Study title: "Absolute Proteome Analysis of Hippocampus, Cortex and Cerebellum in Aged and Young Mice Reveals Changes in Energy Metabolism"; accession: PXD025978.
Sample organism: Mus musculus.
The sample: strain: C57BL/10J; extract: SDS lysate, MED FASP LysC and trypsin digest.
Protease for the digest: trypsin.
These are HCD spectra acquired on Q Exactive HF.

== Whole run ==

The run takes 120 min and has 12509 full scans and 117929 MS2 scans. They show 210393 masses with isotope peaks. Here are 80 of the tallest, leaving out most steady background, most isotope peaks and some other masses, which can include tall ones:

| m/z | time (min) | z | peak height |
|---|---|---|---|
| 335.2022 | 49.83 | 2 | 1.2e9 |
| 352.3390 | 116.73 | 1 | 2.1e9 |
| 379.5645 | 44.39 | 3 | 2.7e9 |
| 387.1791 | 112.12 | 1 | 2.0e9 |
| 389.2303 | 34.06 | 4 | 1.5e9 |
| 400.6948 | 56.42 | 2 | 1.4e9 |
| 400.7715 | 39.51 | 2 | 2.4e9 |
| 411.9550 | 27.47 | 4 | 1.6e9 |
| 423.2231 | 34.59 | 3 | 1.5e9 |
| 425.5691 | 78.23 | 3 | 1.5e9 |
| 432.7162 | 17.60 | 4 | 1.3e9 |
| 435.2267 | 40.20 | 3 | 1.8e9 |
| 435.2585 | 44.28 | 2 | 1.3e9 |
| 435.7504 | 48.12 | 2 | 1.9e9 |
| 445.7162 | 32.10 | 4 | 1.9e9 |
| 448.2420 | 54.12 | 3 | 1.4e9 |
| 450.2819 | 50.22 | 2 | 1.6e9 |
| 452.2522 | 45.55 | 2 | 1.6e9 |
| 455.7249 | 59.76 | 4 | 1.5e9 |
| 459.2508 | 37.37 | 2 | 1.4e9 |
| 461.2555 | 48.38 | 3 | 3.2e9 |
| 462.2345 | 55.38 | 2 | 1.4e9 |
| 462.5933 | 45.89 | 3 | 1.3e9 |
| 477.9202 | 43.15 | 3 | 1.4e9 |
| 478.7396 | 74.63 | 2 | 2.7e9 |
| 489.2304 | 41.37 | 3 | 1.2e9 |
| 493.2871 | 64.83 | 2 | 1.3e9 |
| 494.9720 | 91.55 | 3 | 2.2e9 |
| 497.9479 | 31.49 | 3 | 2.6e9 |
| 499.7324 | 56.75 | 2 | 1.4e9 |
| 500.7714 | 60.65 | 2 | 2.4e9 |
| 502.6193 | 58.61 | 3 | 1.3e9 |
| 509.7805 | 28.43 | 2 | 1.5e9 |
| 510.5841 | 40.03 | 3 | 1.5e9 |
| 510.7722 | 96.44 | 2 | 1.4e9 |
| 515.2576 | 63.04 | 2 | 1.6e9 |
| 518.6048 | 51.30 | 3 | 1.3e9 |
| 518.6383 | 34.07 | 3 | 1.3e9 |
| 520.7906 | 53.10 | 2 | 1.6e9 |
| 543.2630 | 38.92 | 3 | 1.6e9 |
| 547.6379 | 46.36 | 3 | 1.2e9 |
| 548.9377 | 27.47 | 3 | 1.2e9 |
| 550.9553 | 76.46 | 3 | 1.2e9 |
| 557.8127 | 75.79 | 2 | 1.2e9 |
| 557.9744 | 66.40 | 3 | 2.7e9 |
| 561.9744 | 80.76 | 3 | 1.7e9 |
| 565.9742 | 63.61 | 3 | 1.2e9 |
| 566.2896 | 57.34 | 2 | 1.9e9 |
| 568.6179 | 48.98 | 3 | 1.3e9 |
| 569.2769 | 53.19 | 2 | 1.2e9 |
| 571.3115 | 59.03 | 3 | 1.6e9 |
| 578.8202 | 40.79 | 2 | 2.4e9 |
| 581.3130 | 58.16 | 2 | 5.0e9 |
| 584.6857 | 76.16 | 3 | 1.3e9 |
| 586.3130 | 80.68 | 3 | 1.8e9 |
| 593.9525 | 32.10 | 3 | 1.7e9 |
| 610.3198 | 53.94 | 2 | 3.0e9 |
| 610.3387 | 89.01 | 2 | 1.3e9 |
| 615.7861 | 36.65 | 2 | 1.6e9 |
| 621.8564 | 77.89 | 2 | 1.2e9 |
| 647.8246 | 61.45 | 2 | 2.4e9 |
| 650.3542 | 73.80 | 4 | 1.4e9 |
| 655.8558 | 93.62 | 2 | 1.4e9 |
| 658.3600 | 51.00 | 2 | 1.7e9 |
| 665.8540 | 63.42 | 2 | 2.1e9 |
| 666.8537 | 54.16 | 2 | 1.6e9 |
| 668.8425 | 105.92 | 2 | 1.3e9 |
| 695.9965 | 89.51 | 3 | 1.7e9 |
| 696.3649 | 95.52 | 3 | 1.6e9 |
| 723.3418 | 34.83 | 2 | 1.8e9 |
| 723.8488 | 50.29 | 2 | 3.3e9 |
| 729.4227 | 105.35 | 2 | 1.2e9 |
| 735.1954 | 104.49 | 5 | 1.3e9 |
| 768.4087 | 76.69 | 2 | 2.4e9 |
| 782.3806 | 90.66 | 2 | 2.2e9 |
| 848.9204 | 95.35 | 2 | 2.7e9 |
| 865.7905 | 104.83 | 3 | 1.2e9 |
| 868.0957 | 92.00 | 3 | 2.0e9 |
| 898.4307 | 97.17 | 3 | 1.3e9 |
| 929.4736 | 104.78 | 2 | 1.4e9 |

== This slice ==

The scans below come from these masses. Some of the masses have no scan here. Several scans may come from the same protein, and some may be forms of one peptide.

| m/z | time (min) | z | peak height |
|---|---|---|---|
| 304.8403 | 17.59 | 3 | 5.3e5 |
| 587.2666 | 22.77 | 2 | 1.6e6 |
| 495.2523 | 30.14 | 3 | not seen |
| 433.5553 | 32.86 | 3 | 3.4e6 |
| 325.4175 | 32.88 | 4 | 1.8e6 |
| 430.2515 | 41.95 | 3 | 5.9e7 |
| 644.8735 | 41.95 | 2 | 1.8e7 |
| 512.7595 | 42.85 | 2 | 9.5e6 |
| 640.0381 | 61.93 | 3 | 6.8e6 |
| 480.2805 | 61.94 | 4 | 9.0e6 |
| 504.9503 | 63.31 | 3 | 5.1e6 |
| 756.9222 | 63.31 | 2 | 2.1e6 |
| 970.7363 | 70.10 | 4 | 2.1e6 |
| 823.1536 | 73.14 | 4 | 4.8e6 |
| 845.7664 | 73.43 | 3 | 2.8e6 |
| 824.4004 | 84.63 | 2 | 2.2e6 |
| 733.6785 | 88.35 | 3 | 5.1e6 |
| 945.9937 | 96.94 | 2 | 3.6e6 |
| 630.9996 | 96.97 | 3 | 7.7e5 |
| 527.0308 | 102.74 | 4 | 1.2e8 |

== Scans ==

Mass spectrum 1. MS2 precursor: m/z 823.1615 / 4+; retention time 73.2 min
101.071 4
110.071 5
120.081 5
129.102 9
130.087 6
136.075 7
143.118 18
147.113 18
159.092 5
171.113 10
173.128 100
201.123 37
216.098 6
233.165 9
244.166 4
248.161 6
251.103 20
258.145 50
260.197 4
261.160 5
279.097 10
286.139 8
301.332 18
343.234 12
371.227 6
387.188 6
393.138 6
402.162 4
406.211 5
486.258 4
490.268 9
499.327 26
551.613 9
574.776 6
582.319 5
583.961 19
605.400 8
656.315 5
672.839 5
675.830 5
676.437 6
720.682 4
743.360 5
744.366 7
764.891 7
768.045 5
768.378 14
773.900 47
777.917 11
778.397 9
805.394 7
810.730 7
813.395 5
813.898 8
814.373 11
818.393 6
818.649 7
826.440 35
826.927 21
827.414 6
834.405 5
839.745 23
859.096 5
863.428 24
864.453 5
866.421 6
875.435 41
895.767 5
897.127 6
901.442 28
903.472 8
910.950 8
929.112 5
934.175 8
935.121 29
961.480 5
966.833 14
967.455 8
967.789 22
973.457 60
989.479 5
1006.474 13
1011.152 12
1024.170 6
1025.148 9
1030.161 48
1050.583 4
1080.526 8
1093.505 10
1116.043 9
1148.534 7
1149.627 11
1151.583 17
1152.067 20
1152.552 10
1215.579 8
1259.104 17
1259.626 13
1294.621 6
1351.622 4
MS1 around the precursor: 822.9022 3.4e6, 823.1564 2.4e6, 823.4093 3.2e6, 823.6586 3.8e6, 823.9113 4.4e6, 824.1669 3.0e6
Peaks accounted for: 101.071: immonium Q | 129.102: y1-H2O+ | 130.087: y1-NH3+ | 143.118: internal LG-CO | 147.113: y1+ | 159.092: immonium W | 171.113: internal LG | 173.128: a2+ | 201.123: b2+ | 216.098: internal TN | 248.161: y2+ | 258.145: b3+ | 286.139: internal GLD | 343.234: a4+ | 371.227: b4+ | 387.188: internal GLDT | 402.162: internal DTNA | 486.258: b5+ | 675.830: y12++ | 720.682: y20+++ | 744.366: y21+++ | 768.045: y22+++ | 768.378: y22+++ isotope | 810.730: y23+++ | 818.393: parent-H2O++++ | 818.649: parent-NH3++++ | 839.745: y24+++ | 863.428: y25+++ | 901.442: y26+++ | 935.121: y27+++ | 973.457: y28+++ | 989.479: b21-H2O++ | 1006.474: y8+ | 1011.152: y29+++ | 1030.161: y30+++ | 1080.526: y20++ | 1093.505: y9+ | 1116.043: y21++ | 1215.579: y23++ | 1259.104: y24++ | 1294.621: y25++
Suggested sequence: SLGLDTNASQAAGGRAPLEEGSLSPSRECWTK with an M+1 precursor
Estimated confidence: 80%
Other candidates: SLGLDTN[+0.9840]ASQAAGGRAPLEEGSLSPSRECWTK [10%]
Protein: Raftlin-2 (Rftn2, Q8CHX7)

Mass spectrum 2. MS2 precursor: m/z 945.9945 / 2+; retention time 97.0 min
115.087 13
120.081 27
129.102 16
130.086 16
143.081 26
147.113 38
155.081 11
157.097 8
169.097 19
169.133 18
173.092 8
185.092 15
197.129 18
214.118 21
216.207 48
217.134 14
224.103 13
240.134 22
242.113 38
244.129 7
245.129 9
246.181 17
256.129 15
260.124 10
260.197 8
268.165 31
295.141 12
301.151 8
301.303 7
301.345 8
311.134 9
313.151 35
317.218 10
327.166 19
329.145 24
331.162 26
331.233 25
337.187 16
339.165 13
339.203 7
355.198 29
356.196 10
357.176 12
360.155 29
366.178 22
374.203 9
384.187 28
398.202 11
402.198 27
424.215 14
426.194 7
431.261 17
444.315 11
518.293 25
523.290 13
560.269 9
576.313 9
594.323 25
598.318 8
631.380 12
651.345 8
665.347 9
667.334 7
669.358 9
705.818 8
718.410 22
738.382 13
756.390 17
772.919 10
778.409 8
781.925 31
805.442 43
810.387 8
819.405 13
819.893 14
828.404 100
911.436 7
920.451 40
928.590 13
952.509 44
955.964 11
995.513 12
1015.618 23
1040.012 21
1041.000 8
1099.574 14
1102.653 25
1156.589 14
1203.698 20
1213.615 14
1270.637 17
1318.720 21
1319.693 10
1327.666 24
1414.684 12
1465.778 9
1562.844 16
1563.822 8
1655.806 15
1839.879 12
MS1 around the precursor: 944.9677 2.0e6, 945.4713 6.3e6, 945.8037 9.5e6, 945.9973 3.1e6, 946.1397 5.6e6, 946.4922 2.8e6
Peaks accounted for: 115.087: a2+ | 120.081: immonium F | 129.102: y1-H2O+ | 130.086: y1-NH3+ | 143.081: b2+ | 147.113: y1+ | 214.118: b3+ | 244.129: internal GSV | 260.197: y2+ | 301.151: a4+ | 311.134: b4-H2O+ | 329.145: b4+ | 331.162: internal SGSV | 331.233: y3+ | 360.155: internal DPF | 398.202: a5+ | 426.194: b5+ | 444.315: y4+ | 651.345: y13-NH3++ | 772.919: y15-H2O++ | 781.925: y15++ | 928.590: y9+ | 1015.618: y10+ | 1102.653: y11+ | 1203.698: y12+ | 1318.720: y13+ | 1465.778: y14+ | 1562.844: y15+
Suggested sequence: AAADPFDTSSGSVQLIAIK
Estimated confidence: 99%
Protein: RIKEN cDNA D430041D05 gene (D430041D05Rik, A0A2R8VKG2)

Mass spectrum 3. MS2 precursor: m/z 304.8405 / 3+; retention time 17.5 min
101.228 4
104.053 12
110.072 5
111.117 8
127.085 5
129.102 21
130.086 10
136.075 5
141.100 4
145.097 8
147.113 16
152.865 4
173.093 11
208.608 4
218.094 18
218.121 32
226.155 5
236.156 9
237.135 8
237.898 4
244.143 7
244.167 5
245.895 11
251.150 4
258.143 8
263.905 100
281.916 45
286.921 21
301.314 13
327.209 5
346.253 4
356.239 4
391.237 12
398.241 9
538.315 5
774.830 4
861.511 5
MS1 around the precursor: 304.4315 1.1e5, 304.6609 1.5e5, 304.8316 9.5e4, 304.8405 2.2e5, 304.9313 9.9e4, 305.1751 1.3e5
Peaks accounted for: 104.053: immonium M | 129.102: y1-H2O+ | 130.086: y1-NH3+ | 147.113: y1+ | 208.608: b3++ | 226.155: y2-H2O+ | 244.167: y2+ | 258.143: b4++ | 327.209: y6++ | 391.237: y7++ | 398.241: y4+
Suggested sequence: MQRVPGPK
Estimated confidence: 99%
Protein: RIKEN cDNA D430041D05 gene (D430041D05Rik, A0A2R8VKG2)

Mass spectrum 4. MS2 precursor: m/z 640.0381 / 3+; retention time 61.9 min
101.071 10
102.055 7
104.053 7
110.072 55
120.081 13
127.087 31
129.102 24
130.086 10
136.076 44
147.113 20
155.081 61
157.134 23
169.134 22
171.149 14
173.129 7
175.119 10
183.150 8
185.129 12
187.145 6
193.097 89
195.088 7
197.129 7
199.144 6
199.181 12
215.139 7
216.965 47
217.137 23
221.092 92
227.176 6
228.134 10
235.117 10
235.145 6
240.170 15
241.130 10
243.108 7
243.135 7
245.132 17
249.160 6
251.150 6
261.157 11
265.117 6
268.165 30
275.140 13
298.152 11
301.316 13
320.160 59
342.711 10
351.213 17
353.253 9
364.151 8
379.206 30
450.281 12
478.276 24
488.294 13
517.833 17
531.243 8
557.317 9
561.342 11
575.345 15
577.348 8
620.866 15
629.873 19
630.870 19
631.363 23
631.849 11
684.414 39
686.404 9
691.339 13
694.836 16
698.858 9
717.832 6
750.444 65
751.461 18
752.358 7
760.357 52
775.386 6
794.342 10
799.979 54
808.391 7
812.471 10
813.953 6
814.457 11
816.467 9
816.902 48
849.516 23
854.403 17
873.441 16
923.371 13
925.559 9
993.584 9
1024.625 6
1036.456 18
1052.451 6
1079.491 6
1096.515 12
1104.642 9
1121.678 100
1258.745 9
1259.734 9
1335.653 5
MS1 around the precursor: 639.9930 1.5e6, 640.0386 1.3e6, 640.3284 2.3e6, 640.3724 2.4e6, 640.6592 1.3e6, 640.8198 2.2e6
Peaks accounted for: 101.071: immonium Q | 110.072: immonium H | 129.102: y1-H2O+ | 130.086: y1-NH3+ | 136.076: immonium Y | 147.113: y1+ | 157.134: internal AI-CO | 169.134: internal PV-CO | 171.149: internal VV-CO | 185.129: internal AI | 193.097: a2+ | 197.129: internal PV | 199.144: internal VV | 221.092: b2+ | 228.134: internal VGA | 235.117: internal HP | 251.150: internal IH | 320.160: b3+ | 342.711: y6++ | 379.206: internal GAIH | 488.294: y4+ | 561.342: y10++ | 629.873: y11++ | 684.414: y6+ | 750.444: y14++ | 799.979: y15++ | 812.471: y7+ | 849.516: y16++ | 925.559: y8+ | 1024.625: y9+ | 1104.642: y10-NH3+ | 1121.678: y10+ | 1258.745: y11+
Suggested sequence: GYVVGAIHPVIQPVGQRK
Estimated confidence: 99%
Protein: Raftlin-2 (Rftn2, Q8CHX7)

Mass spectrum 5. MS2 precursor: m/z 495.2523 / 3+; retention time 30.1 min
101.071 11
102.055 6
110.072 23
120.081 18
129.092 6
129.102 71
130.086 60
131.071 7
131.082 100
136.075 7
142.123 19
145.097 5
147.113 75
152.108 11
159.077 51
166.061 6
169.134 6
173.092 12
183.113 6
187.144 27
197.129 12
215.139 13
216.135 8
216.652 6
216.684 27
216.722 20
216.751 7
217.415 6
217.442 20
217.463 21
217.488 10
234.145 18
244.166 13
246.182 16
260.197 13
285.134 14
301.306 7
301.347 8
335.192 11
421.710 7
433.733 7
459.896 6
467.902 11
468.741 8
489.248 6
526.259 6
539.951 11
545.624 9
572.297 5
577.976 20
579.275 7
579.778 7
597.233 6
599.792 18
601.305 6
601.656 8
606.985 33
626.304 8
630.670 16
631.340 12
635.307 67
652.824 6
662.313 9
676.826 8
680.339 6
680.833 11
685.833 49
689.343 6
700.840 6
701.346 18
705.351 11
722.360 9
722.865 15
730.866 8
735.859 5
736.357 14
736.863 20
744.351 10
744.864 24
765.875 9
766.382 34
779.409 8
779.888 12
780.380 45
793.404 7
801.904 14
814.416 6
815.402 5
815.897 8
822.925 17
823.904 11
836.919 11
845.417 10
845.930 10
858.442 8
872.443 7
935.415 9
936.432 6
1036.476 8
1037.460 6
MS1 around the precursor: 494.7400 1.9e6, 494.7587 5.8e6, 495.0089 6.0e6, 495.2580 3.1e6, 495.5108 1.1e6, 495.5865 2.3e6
Peaks accounted for: 102.055: immonium E | 120.081: immonium F | 129.102: y1-H2O+ | 130.086: y1-NH3+ | 147.113: y1+ | 187.144: a2+ | 197.129: b2-H2O+ | 215.139: b2+ | 216.135: y2-H2O+ | 234.145: y2+ | 335.192: y3+ | 468.741: y8++ | 489.248: parent-H2O+++ | 526.259: y9++ | 599.792: y10++ | 626.304: y11-H2O++ | 635.307: y11++ | 676.826: y12-H2O++ | 685.833: y12++ | 780.380: y7+
Suggested sequence: LTAFDRTNTETSK
Estimated confidence: 99%
Protein: Rabenosyn-5 (Rbsn, Q80Y56)

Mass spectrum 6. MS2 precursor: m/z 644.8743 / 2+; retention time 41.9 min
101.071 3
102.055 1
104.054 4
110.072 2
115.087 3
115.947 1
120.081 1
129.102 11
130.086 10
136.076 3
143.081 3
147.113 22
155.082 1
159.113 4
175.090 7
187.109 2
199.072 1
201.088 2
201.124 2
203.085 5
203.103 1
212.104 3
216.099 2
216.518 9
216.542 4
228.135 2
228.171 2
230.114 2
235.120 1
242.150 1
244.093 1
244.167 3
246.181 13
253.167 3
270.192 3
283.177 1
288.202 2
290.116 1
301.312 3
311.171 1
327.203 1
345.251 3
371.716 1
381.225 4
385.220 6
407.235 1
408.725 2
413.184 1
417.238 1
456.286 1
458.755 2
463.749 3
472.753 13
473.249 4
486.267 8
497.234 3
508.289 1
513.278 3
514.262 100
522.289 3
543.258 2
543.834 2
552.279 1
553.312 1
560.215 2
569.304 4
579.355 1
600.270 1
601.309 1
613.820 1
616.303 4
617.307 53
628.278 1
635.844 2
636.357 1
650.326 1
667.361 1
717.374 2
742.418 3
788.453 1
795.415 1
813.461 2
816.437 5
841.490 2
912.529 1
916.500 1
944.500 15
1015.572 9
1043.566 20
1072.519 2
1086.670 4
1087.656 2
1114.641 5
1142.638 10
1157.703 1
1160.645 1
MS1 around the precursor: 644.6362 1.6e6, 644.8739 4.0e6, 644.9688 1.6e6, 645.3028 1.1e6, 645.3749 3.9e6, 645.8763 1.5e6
Peaks accounted for: 101.071: immonium Q | 104.054: immonium M | 129.102: y1-H2O+ | 130.086: y1-NH3+ | 147.113: y1+ | 175.090: a2+ | 203.085: b2+ | 212.104: internal ASA-H2O | 228.171: y2-H2O+ | 230.114: internal ASA | 246.181: y2+ | 290.116: b3+ | 327.203: internal VVQ | 345.251: y3+ | 408.725: b8++ | 456.286: y4-NH3+ | 463.749: b9-H2O++ | 472.753: b9++ | 513.278: b10-H2O++ | 522.289: b10++ | 543.834: y10++ | 579.355: y11++ | 636.357: parent-NH3++ | 717.374: b7+ | 816.437: b8+ | 916.500: a9+ | 944.500: b9+ | 1015.572: a10+ | 1043.566: b10+ | 1086.670: y10+ | 1114.641: a11+ | 1142.638: b11+ | 1157.703: y11+
Suggested sequence: MASATRVVQVVK
Estimated confidence: 99%
Protein: Alpha-ketoglutarate dehydrogenase component 4 (Kgd4, Q9CQX8)

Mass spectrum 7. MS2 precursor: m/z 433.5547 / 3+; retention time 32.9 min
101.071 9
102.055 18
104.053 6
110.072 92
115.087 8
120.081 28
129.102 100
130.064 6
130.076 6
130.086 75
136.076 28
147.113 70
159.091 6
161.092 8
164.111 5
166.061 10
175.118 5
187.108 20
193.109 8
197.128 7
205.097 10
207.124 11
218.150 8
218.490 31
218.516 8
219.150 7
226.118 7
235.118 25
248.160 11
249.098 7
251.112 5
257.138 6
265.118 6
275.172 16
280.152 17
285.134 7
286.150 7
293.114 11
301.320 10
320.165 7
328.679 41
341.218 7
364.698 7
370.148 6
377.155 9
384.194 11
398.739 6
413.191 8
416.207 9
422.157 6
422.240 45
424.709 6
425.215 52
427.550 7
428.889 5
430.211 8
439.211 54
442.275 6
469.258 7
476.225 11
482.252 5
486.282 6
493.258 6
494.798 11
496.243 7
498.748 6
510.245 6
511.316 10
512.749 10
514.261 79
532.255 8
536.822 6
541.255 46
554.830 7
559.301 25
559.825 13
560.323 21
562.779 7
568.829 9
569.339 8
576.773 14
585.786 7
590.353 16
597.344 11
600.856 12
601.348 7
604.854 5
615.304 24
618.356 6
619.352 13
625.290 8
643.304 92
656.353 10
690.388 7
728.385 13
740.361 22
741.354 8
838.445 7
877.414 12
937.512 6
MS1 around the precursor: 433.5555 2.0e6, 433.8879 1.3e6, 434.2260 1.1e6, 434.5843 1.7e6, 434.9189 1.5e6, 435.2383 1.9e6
Peaks accounted for: 102.055: a1+ | 110.072: immonium H | 120.081: immonium F | 129.102: y1-H2O+ | 130.086: y1-NH3+ | 147.113: y1+ | 205.097: internal FG | 207.124: internal PH-CO | 218.150: y2+ | 235.118: internal PH | 257.138: internal HF-CO | 275.172: y3+ | 280.152: y5++ | 285.134: internal HF | 286.150: b2+ | 320.165: y6-NH3++ | 328.679: y6++ | 384.194: y7-H2O++ | 413.191: internal HFGA | 422.240: y4+ | 427.550: parent-H2O+++ | 430.211: b7-H2O++ | 439.211: b7++ | 496.243: b4-H2O+ | 498.748: y9-NH3++ | 510.245: internal PHFGA | 512.749: b8++ | 514.261: b4+ | 532.255: b9-H2O++ | 541.255: b9++ | 559.301: y5+ | 576.773: b10++ | 625.290: b5-H2O+ | 643.304: b5+ | 656.353: y6+ | 740.361: b6+ | 877.414: b7+
Suggested sequence: ERLDEPHFGAK
Estimated confidence: 99%
Protein: Protein phosphatase 1L (Ppm1l, Q8BHN0)

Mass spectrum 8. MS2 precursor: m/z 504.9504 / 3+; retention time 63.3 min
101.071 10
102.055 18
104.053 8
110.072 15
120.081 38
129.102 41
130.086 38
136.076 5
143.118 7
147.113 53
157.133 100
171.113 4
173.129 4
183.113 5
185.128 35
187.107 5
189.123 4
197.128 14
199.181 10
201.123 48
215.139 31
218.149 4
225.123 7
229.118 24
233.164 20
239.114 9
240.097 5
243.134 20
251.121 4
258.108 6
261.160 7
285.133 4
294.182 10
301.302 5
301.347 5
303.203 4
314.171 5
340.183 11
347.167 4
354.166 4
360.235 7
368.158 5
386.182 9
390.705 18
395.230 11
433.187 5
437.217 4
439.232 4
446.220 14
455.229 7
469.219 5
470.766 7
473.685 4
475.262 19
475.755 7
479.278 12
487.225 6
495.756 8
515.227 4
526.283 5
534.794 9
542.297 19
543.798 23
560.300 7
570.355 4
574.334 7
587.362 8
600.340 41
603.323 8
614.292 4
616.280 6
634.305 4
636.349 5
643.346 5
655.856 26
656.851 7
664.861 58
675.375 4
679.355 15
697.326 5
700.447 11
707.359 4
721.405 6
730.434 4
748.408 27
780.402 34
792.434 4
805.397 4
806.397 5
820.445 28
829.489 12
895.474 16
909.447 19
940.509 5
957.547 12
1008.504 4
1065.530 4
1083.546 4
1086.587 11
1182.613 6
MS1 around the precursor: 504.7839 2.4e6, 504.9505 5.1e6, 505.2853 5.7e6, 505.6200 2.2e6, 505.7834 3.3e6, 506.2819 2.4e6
Peaks accounted for: 101.071: immonium Q | 102.055: immonium E | 129.102: y1-H2O+ | 130.086: y1-NH3+ | 147.113: y1+ | 157.133: a2+ | 185.128: b2+ | 294.182: y5++ | 303.203: y3+ | 314.171: b3+ | 470.766: y8-NH3++ | 479.278: y8++ | 534.794: y9-H2O++ | 543.798: y9++ | 587.362: y5+ | 600.340: y10++ | 655.856: y11-H2O++ | 664.861: y11++ | 700.447: y6+ | 721.405: y12++ | 829.489: y7+ | 909.447: b8-NH3+ | 957.547: y8+ | 1086.587: y9+
Suggested sequence: ALELEQELRQGVK
Estimated confidence: 99%
Protein: Alanine aminotransferase 1 (Gpt, Q8QZR5)

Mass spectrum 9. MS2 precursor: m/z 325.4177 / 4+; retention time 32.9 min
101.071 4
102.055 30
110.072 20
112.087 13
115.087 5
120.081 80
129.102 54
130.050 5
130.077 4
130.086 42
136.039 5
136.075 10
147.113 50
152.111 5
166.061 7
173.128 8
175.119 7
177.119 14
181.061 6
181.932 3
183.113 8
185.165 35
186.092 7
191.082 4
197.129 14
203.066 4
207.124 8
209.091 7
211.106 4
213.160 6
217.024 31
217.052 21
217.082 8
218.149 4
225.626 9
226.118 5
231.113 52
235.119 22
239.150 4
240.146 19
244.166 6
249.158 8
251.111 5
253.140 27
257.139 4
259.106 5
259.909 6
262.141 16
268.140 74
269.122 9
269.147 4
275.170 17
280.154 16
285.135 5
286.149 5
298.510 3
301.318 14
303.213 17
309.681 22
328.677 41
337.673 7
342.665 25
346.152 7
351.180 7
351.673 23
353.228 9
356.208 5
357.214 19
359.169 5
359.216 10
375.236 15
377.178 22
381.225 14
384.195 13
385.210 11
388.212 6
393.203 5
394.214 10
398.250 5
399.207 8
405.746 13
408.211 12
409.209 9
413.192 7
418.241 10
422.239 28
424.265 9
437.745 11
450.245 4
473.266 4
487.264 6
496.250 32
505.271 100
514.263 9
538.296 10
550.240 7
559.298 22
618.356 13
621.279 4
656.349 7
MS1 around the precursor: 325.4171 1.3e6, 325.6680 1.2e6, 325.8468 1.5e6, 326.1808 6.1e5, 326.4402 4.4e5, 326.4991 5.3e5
The same neutral mass as scan 7, in a different charge state and at about the same time. Recurring here: that scan's y1+, y2+, y3+, y4+, y5+, y5++, y6+ and y6++.
Peaks accounted for: 102.055: a1+ | 110.072: immonium H | 112.087: immonium R-NH3 | 120.081: immonium F | 129.102: y1-H2O+ | 130.086: y1-NH3+ | 147.113: y1+ | 218.149: y2+ | 268.140: b2-H2O+ | 269.122: b2-NH3+ | 275.170: y3+ | 280.154: y5++ | 286.149: b2+ | 328.677: y6++ | 381.225: b3-H2O+ | 384.195: y7-H2O++ | 393.203: y7++ | 413.192: internal HFGA | 422.239: y4+ | 496.250: b4-H2O+ | 514.263: b4+ | 559.298: y5+ | 656.349: y6+
Suggested sequence: ERLDEPHFGAK
Estimated confidence: 99%
Protein: Protein phosphatase 1L (Ppm1l, Q8BHN0)

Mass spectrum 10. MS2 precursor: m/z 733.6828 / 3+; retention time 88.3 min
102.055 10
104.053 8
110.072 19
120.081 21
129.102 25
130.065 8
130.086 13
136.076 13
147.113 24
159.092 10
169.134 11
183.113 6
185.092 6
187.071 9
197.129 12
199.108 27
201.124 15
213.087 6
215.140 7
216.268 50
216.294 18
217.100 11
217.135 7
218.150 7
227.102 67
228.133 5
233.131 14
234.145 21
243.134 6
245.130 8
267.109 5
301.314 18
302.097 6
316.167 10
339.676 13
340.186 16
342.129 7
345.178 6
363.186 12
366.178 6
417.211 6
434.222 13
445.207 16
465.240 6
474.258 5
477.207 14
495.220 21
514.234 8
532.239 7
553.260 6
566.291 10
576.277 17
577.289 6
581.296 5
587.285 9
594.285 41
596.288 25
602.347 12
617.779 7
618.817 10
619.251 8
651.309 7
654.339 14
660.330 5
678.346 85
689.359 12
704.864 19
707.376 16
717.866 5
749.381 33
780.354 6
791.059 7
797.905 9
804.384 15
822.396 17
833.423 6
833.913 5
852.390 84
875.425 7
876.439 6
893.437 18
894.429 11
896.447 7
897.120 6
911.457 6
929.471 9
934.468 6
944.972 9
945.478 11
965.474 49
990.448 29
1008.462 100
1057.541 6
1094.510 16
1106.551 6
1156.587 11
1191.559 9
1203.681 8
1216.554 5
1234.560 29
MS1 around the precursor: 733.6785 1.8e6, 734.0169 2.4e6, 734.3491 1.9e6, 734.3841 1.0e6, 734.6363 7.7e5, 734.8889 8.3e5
Peaks accounted for: 102.055: a1+ | 110.072: immonium H | 120.081: immonium F | 129.102: y1-H2O+ | 130.086: y1-NH3+ | 147.113: y1+ | 185.092: internal DP-CO | 187.071: internal DA | 199.108: internal PE-CO | 201.124: a2+ | 213.087: internal DP | 215.140: internal EL-CO | 217.100: internal LC | 217.135: internal PF-CO | 227.102: internal PE | 234.145: y2+ | 243.134: internal EL | 245.130: internal PF | 267.109: internal EH | 302.097: internal DAD | 316.167: internal APF | 339.676: y6++ | 340.186: internal PEL | 342.129: internal DPE | 345.178: y3-H2O+ | 363.186: y3+ | 366.178: internal VEH | 434.222: y4+ | 445.207: internal PFAE | 477.207: b4-H2O+ | 495.220: b4+ | 514.234: internal PELCA | 532.239: internal PFAES | 553.260: b10++ | 566.291: a5+ | 576.277: b5-H2O+ | 581.296: y5+ | 587.285: y11-H2O++ | 594.285: b5+ | 596.288: y11++ | 617.779: b11++ | 660.330: y6-H2O+ | 678.346: y6+ | 689.359: b6-H2O+ | 707.376: b6+ | 749.381: y7+ | 804.384: b7-H2O+ | 822.396: b7+ | 852.390: y8+ | 875.425: b8-H2O+ | 893.437: b8+ | 965.474: y9+ | 990.448: b9-H2O+ | 1008.462: b9+ | 1094.510: y10+ | 1191.559: y11+ | 1216.554: b11-H2O+ | 1234.560: b11+
Suggested sequence: EVEHVLDADPELCAPFAESK
Estimated confidence: 99%
Protein: RIKEN cDNA D430041D05 gene (D430041D05Rik, A0A2R8VKG2)

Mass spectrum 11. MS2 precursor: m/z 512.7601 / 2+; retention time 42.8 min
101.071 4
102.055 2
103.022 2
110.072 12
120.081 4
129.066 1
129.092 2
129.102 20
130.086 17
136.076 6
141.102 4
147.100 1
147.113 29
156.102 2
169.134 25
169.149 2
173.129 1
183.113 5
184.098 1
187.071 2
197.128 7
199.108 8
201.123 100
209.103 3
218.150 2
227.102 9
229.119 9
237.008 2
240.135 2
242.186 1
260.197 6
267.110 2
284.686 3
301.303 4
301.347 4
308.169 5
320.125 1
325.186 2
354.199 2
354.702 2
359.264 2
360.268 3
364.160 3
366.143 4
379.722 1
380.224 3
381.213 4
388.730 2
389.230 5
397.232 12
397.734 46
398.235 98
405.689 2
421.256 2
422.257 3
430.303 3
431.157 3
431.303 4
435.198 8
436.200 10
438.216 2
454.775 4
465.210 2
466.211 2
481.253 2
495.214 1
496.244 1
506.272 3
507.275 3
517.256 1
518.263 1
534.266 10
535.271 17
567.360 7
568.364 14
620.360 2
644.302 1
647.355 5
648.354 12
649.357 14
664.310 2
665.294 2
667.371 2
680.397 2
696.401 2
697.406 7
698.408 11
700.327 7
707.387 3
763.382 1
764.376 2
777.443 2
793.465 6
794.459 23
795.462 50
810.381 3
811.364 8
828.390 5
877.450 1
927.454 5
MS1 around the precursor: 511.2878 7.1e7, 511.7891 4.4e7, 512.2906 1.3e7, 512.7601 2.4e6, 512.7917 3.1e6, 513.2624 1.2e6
Peaks accounted for: 101.071: immonium Q | 120.081: immonium F | 129.102: y1-H2O+ | 130.086: y1-NH3+ | 136.076: immonium Y | 147.113: y1+ | 169.134: a2+ | 197.128: b2+ | 201.123: y2-NH3+ | 218.150: y2+ | 320.125: internal GFD | 325.186: b3+ | 381.213: y3+ | 405.689: y7-H2O++ | 496.244: y4+ | 644.302: b6+ | 700.327: y6+ | 810.381: y7-H2O+ | 811.364: y7-NH3+ | 828.390: y7+ | 927.454: y8+
Suggested sequence: PVQGFDYAK
Estimated confidence: 99%
Protein: RIKEN cDNA D430041D05 gene (D430041D05Rik, A0A2R8VKG2)

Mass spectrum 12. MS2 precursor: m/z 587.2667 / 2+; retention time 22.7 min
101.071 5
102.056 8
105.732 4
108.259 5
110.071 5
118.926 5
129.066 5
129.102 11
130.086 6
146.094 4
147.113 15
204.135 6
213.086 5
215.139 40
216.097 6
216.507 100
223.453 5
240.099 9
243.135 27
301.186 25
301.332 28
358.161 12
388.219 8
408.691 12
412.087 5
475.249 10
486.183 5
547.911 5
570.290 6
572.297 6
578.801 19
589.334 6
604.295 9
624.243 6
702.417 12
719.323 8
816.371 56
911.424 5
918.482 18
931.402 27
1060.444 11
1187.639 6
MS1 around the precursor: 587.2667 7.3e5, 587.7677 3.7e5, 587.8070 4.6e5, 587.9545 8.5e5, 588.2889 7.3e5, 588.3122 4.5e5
Peaks accounted for: 102.056: immonium E | 129.102: y1-H2O+ | 130.086: y1-NH3+ | 147.113: y1+ | 204.135: y2+ | 213.086: internal DP | 215.139: a2+ | 243.135: b2+ | 301.186: y3+ | 358.161: b3+ | 388.219: y4+ | 408.691: y8++ | 475.249: y5+ | 604.295: y6+ | 719.323: y7+ | 816.371: y8+ | 931.402: y9+ | 1060.444: y10+
Suggested sequence: LEDPDESSPGK
Estimated confidence: 99%
Protein: Raftlin-2 (Rftn2, Q8CHX7)

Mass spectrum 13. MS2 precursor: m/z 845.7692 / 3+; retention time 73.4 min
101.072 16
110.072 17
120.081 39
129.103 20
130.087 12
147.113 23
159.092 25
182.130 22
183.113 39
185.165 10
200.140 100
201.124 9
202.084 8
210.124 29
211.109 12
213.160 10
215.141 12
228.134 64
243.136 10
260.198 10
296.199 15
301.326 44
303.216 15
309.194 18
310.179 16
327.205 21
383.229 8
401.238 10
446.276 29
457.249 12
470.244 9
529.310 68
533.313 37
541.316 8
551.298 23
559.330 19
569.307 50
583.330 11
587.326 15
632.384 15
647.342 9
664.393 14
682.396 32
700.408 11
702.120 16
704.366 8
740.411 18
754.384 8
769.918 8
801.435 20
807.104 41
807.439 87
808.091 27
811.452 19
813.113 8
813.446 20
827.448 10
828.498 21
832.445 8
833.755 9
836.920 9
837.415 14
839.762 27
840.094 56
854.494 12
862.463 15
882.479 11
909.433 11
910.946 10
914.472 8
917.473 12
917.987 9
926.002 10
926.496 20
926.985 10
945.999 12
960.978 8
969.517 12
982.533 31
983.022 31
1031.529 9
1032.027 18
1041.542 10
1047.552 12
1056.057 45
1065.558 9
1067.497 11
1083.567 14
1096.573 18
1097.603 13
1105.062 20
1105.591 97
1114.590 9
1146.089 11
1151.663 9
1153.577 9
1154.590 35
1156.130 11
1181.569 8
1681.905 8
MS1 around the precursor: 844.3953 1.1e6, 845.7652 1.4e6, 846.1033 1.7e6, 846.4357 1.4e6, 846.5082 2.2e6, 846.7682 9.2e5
Peaks accounted for: 101.072: a1+ | 120.081: immonium F | 129.103: y1-H2O+ | 130.087: y1-NH3+ | 147.113: y1+ | 159.092: immonium W | 183.113: internal VT-H2O | 200.140: a2+ | 201.124: internal VT | 202.084: internal NS | 210.124: b2-H2O+ | 211.109: b2-NH3+ | 228.134: b2+ | 303.216: y2+ | 309.194: b3-H2O+ | 310.179: b3-NH3+ | 327.205: b3+ | 457.249: b4-NH3+ | 529.310: y4+ | 740.411: y6-H3PO4+ | 769.918: b13-NH3++ | 811.452: y7-H3PO4+ | 813.113: parent-H3PO4+++ | 813.446: parent-H3PO4+++ isotope | 839.762: parent-H2O+++ | 840.094: parent-NH3+++ | 854.494: b7-NH3+ | 882.479: y8-H3PO4+ | 909.433: y7+ | 910.946: y15++ | 926.002: y16-H3PO4++ | 926.496: y16-H3PO4++ isotope | 969.517: y9-H3PO4+ | 982.533: y17-H3PO4++ | 1031.529: y17++ | 1032.027: y17++ isotope | 1056.057: y18-H3PO4++ | 1067.497: y9+ | 1083.567: y10-H3PO4+ | 1105.062: y18++ | 1105.591: y19-H3PO4++ | 1146.089: b20-H3PO4++ | 1151.663: b10-NH3+ | 1154.590: y19++
Suggested sequence: QVVFLQRPVTWNSAAQT[+79.9663]PERK
Estimated confidence: 98%
Protein: Raftlin-2 (Rftn2, Q8CHX7)

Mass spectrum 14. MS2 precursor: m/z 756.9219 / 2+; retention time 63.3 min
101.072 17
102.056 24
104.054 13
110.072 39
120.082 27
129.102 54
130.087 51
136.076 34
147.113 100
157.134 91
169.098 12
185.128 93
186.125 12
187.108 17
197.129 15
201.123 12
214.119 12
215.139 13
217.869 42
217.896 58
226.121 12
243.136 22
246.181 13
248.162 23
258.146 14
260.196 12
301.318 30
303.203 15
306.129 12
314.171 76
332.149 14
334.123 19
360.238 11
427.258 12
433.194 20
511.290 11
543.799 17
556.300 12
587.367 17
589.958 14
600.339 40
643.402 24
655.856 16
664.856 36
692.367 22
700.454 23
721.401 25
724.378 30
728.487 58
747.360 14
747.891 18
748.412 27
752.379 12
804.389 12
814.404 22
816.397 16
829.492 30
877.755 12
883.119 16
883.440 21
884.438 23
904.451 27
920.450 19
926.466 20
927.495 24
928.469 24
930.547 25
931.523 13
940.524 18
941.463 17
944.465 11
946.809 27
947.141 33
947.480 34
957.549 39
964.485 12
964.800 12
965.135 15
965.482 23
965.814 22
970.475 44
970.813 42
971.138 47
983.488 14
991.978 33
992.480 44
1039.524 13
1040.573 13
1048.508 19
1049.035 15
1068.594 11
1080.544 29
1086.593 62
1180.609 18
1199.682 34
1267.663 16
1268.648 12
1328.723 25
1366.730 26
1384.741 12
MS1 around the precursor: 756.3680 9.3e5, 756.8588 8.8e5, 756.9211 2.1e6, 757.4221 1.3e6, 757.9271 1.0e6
The same neutral mass as scan 8, in a different charge state and at about the same time. Shared peaks include scan 8's y6+, y7+, y8+, y9+, y9++, y10++, y11++ and y12++.
Peaks accounted for: 101.072: immonium Q | 102.056: immonium E | 129.102: y1-H2O+ | 130.087: y1-NH3+ | 147.113: y1+ | 157.134: a2+ | 185.128: b2+ | 246.181: y2+ | 303.203: y3+ | 314.171: b3+ | 427.258: b4+ | 543.799: y9++ | 556.300: b5+ | 587.367: y5+ | 600.339: y10++ | 655.856: y11-H2O++ | 664.856: y11++ | 700.454: y6+ | 721.401: y12++ | 748.412: parent-NH3++ | 829.492: y7+ | 940.524: y8-NH3+ | 957.549: y8+ | 1068.594: y9-H2O+ | 1086.593: y9+ | 1199.682: y10+ | 1267.663: b11+ | 1328.723: y11+ | 1366.730: b12+
Suggested sequence: ALELEQELRQGVK
Estimated confidence: 99%
Protein: Alanine aminotransferase 1 (Gpt, Q8QZR5)

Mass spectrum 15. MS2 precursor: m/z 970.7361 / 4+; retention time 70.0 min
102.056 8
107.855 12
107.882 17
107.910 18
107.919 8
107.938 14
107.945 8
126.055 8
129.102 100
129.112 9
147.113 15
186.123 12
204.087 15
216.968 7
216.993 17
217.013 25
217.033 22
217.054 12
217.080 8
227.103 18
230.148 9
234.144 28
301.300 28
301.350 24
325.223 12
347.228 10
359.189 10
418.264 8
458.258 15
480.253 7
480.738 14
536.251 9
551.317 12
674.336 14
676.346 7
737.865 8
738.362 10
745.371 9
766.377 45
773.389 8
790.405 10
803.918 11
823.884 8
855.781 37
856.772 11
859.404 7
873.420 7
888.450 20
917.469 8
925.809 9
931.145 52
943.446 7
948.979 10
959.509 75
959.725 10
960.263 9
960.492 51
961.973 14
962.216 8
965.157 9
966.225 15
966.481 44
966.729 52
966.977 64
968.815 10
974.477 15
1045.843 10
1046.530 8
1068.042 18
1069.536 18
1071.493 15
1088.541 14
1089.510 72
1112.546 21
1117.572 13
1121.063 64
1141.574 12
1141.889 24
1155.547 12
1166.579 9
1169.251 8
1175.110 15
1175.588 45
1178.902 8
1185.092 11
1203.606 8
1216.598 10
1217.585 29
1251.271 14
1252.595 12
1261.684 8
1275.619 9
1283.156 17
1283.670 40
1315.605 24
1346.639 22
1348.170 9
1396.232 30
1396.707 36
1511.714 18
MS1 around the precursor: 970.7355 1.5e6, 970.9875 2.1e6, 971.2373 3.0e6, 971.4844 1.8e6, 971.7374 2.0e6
Peaks accounted for: nothing assigned
Suggested sequence: no confident match

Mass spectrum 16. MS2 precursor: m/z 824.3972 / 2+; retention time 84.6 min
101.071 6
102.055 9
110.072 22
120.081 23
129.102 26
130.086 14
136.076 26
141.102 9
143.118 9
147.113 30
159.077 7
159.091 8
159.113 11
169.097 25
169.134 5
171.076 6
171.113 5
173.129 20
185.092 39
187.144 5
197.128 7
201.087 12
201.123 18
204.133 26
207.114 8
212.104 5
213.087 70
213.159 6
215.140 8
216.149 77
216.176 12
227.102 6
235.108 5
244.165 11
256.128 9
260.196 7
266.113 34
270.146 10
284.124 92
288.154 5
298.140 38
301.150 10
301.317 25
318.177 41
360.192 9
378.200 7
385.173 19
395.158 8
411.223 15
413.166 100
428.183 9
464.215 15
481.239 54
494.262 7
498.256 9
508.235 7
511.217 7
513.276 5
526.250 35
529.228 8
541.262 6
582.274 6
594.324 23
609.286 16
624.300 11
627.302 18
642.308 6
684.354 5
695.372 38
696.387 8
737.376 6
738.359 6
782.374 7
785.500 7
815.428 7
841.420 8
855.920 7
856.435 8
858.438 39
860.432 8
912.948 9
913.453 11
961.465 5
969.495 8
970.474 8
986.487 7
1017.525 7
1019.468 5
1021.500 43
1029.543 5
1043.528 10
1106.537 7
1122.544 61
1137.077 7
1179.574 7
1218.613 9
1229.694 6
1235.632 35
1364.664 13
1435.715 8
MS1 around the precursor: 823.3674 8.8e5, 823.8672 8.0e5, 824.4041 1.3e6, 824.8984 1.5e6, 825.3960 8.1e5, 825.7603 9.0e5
Peaks accounted for: 102.055: immonium E | 129.102: y1-H2O+ | 130.086: y1-NH3+ | 136.076: immonium Y | 141.102: internal PA-CO | 147.113: y1+ | 169.097: internal PA | 185.092: a2+ | 187.144: internal LT-CO | 197.128: internal LT-H2O | 201.087: internal AE | 204.133: y2+ | 213.087: b2+ | 215.140: internal LT | 256.128: a3+ | 266.113: b3-H2O+ | 284.124: b3+ | 298.140: internal PAE | 301.150: y3-NH3+ | 318.177: y3+ | 360.192: internal LTY-H2O | 378.200: internal LTY | 385.173: a4+ | 395.158: b4-H2O+ | 411.223: internal PAEL | 413.166: b4+ | 428.183: internal TYY | 464.215: y4-NH3+ | 481.239: y4+ | 498.256: a5+ | 508.235: b5-H2O+ | 526.250: b5+ | 529.228: internal TYYT | 541.262: internal LTYY | 594.324: y5+ | 609.286: b6-H2O+ | 627.302: b6+ | 695.372: y6+ | 858.438: y7+ | 1021.500: y8+ | 1122.544: y9+ | 1218.613: y10-NH3+ | 1235.632: y10+ | 1364.664: y11+ | 1435.715: y12+
Suggested sequence: DPAELTYYTLYNGK
Estimated confidence: 99%
Protein: RIKEN cDNA D430041D05 gene (D430041D05Rik, A0A2R8VKG2)

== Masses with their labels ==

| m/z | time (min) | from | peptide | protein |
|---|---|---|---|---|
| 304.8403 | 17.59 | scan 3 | MQRVPGPK | RIKEN cDNA D430041D05 gene (A0A2R8VKG2) |
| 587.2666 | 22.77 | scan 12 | LEDPDESSPGK | Rftn2 |
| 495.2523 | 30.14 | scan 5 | LTAFDRTNTETSK | Rbsn |
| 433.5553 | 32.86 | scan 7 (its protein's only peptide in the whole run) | ERLDEPHFGAK | Ppm1l (rests on one peptide) |
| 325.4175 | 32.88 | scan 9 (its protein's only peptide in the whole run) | ERLDEPHFGAK | Ppm1l (rests on one peptide) |
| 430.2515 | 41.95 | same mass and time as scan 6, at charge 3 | MASATRVVQVVK | Kgd4 |
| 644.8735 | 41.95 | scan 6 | MASATRVVQVVK | Kgd4 |
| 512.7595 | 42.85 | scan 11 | PVQGFDYAK | RIKEN cDNA D430041D05 gene (A0A2R8VKG2) |
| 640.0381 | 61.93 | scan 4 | GYVVGAIHPVIQPVGQRK | Rftn2 |
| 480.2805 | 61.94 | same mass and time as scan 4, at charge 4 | GYVVGAIHPVIQPVGQRK | Rftn2 |
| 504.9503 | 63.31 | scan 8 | ALELEQELRQGVK | Gpt |
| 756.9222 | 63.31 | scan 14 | ALELEQELRQGVK | Gpt |
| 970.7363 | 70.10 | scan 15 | unlabelled | - |
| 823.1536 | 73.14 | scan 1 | SLGLDTNASQAAGGRAPLEEGSLSPSRECWTK with an M+1 precursor (uncertain) | Rftn2 |
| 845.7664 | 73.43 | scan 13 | QVVFLQRPVTWNSAAQT[+79.9663]PERK | Rftn2 |
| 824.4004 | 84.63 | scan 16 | DPAELTYYTLYNGK | RIKEN cDNA D430041D05 gene (A0A2R8VKG2) |
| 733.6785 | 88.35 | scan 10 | EVEHVLDADPELCAPFAESK | RIKEN cDNA D430041D05 gene (A0A2R8VKG2) |
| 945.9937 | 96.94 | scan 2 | AAADPFDTSSGSVQLIAIK | RIKEN cDNA D430041D05 gene (A0A2R8VKG2) |
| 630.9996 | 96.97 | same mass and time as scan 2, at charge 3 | AAADPFDTSSGSVQLIAIK | RIKEN cDNA D430041D05 gene (A0A2R8VKG2) |
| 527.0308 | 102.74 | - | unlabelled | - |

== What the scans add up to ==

- Scans 1, 4, 12 and 13: 4 peptides of Raftlin-2 (Rftn2, Q8CHX7). These scans cover residues 8-18, 73-90, 392-412 and 429-460 of its 500 residues.
- Scans 2, 3, 10, 11 and 16: 5 peptides of RIKEN cDNA D430041D05 gene (D430041D05Rik, A0A2R8VKG2). These scans cover residues 1368-1389, 1477-1485, 1599-1617 and 1692-1711 of its 2099 residues.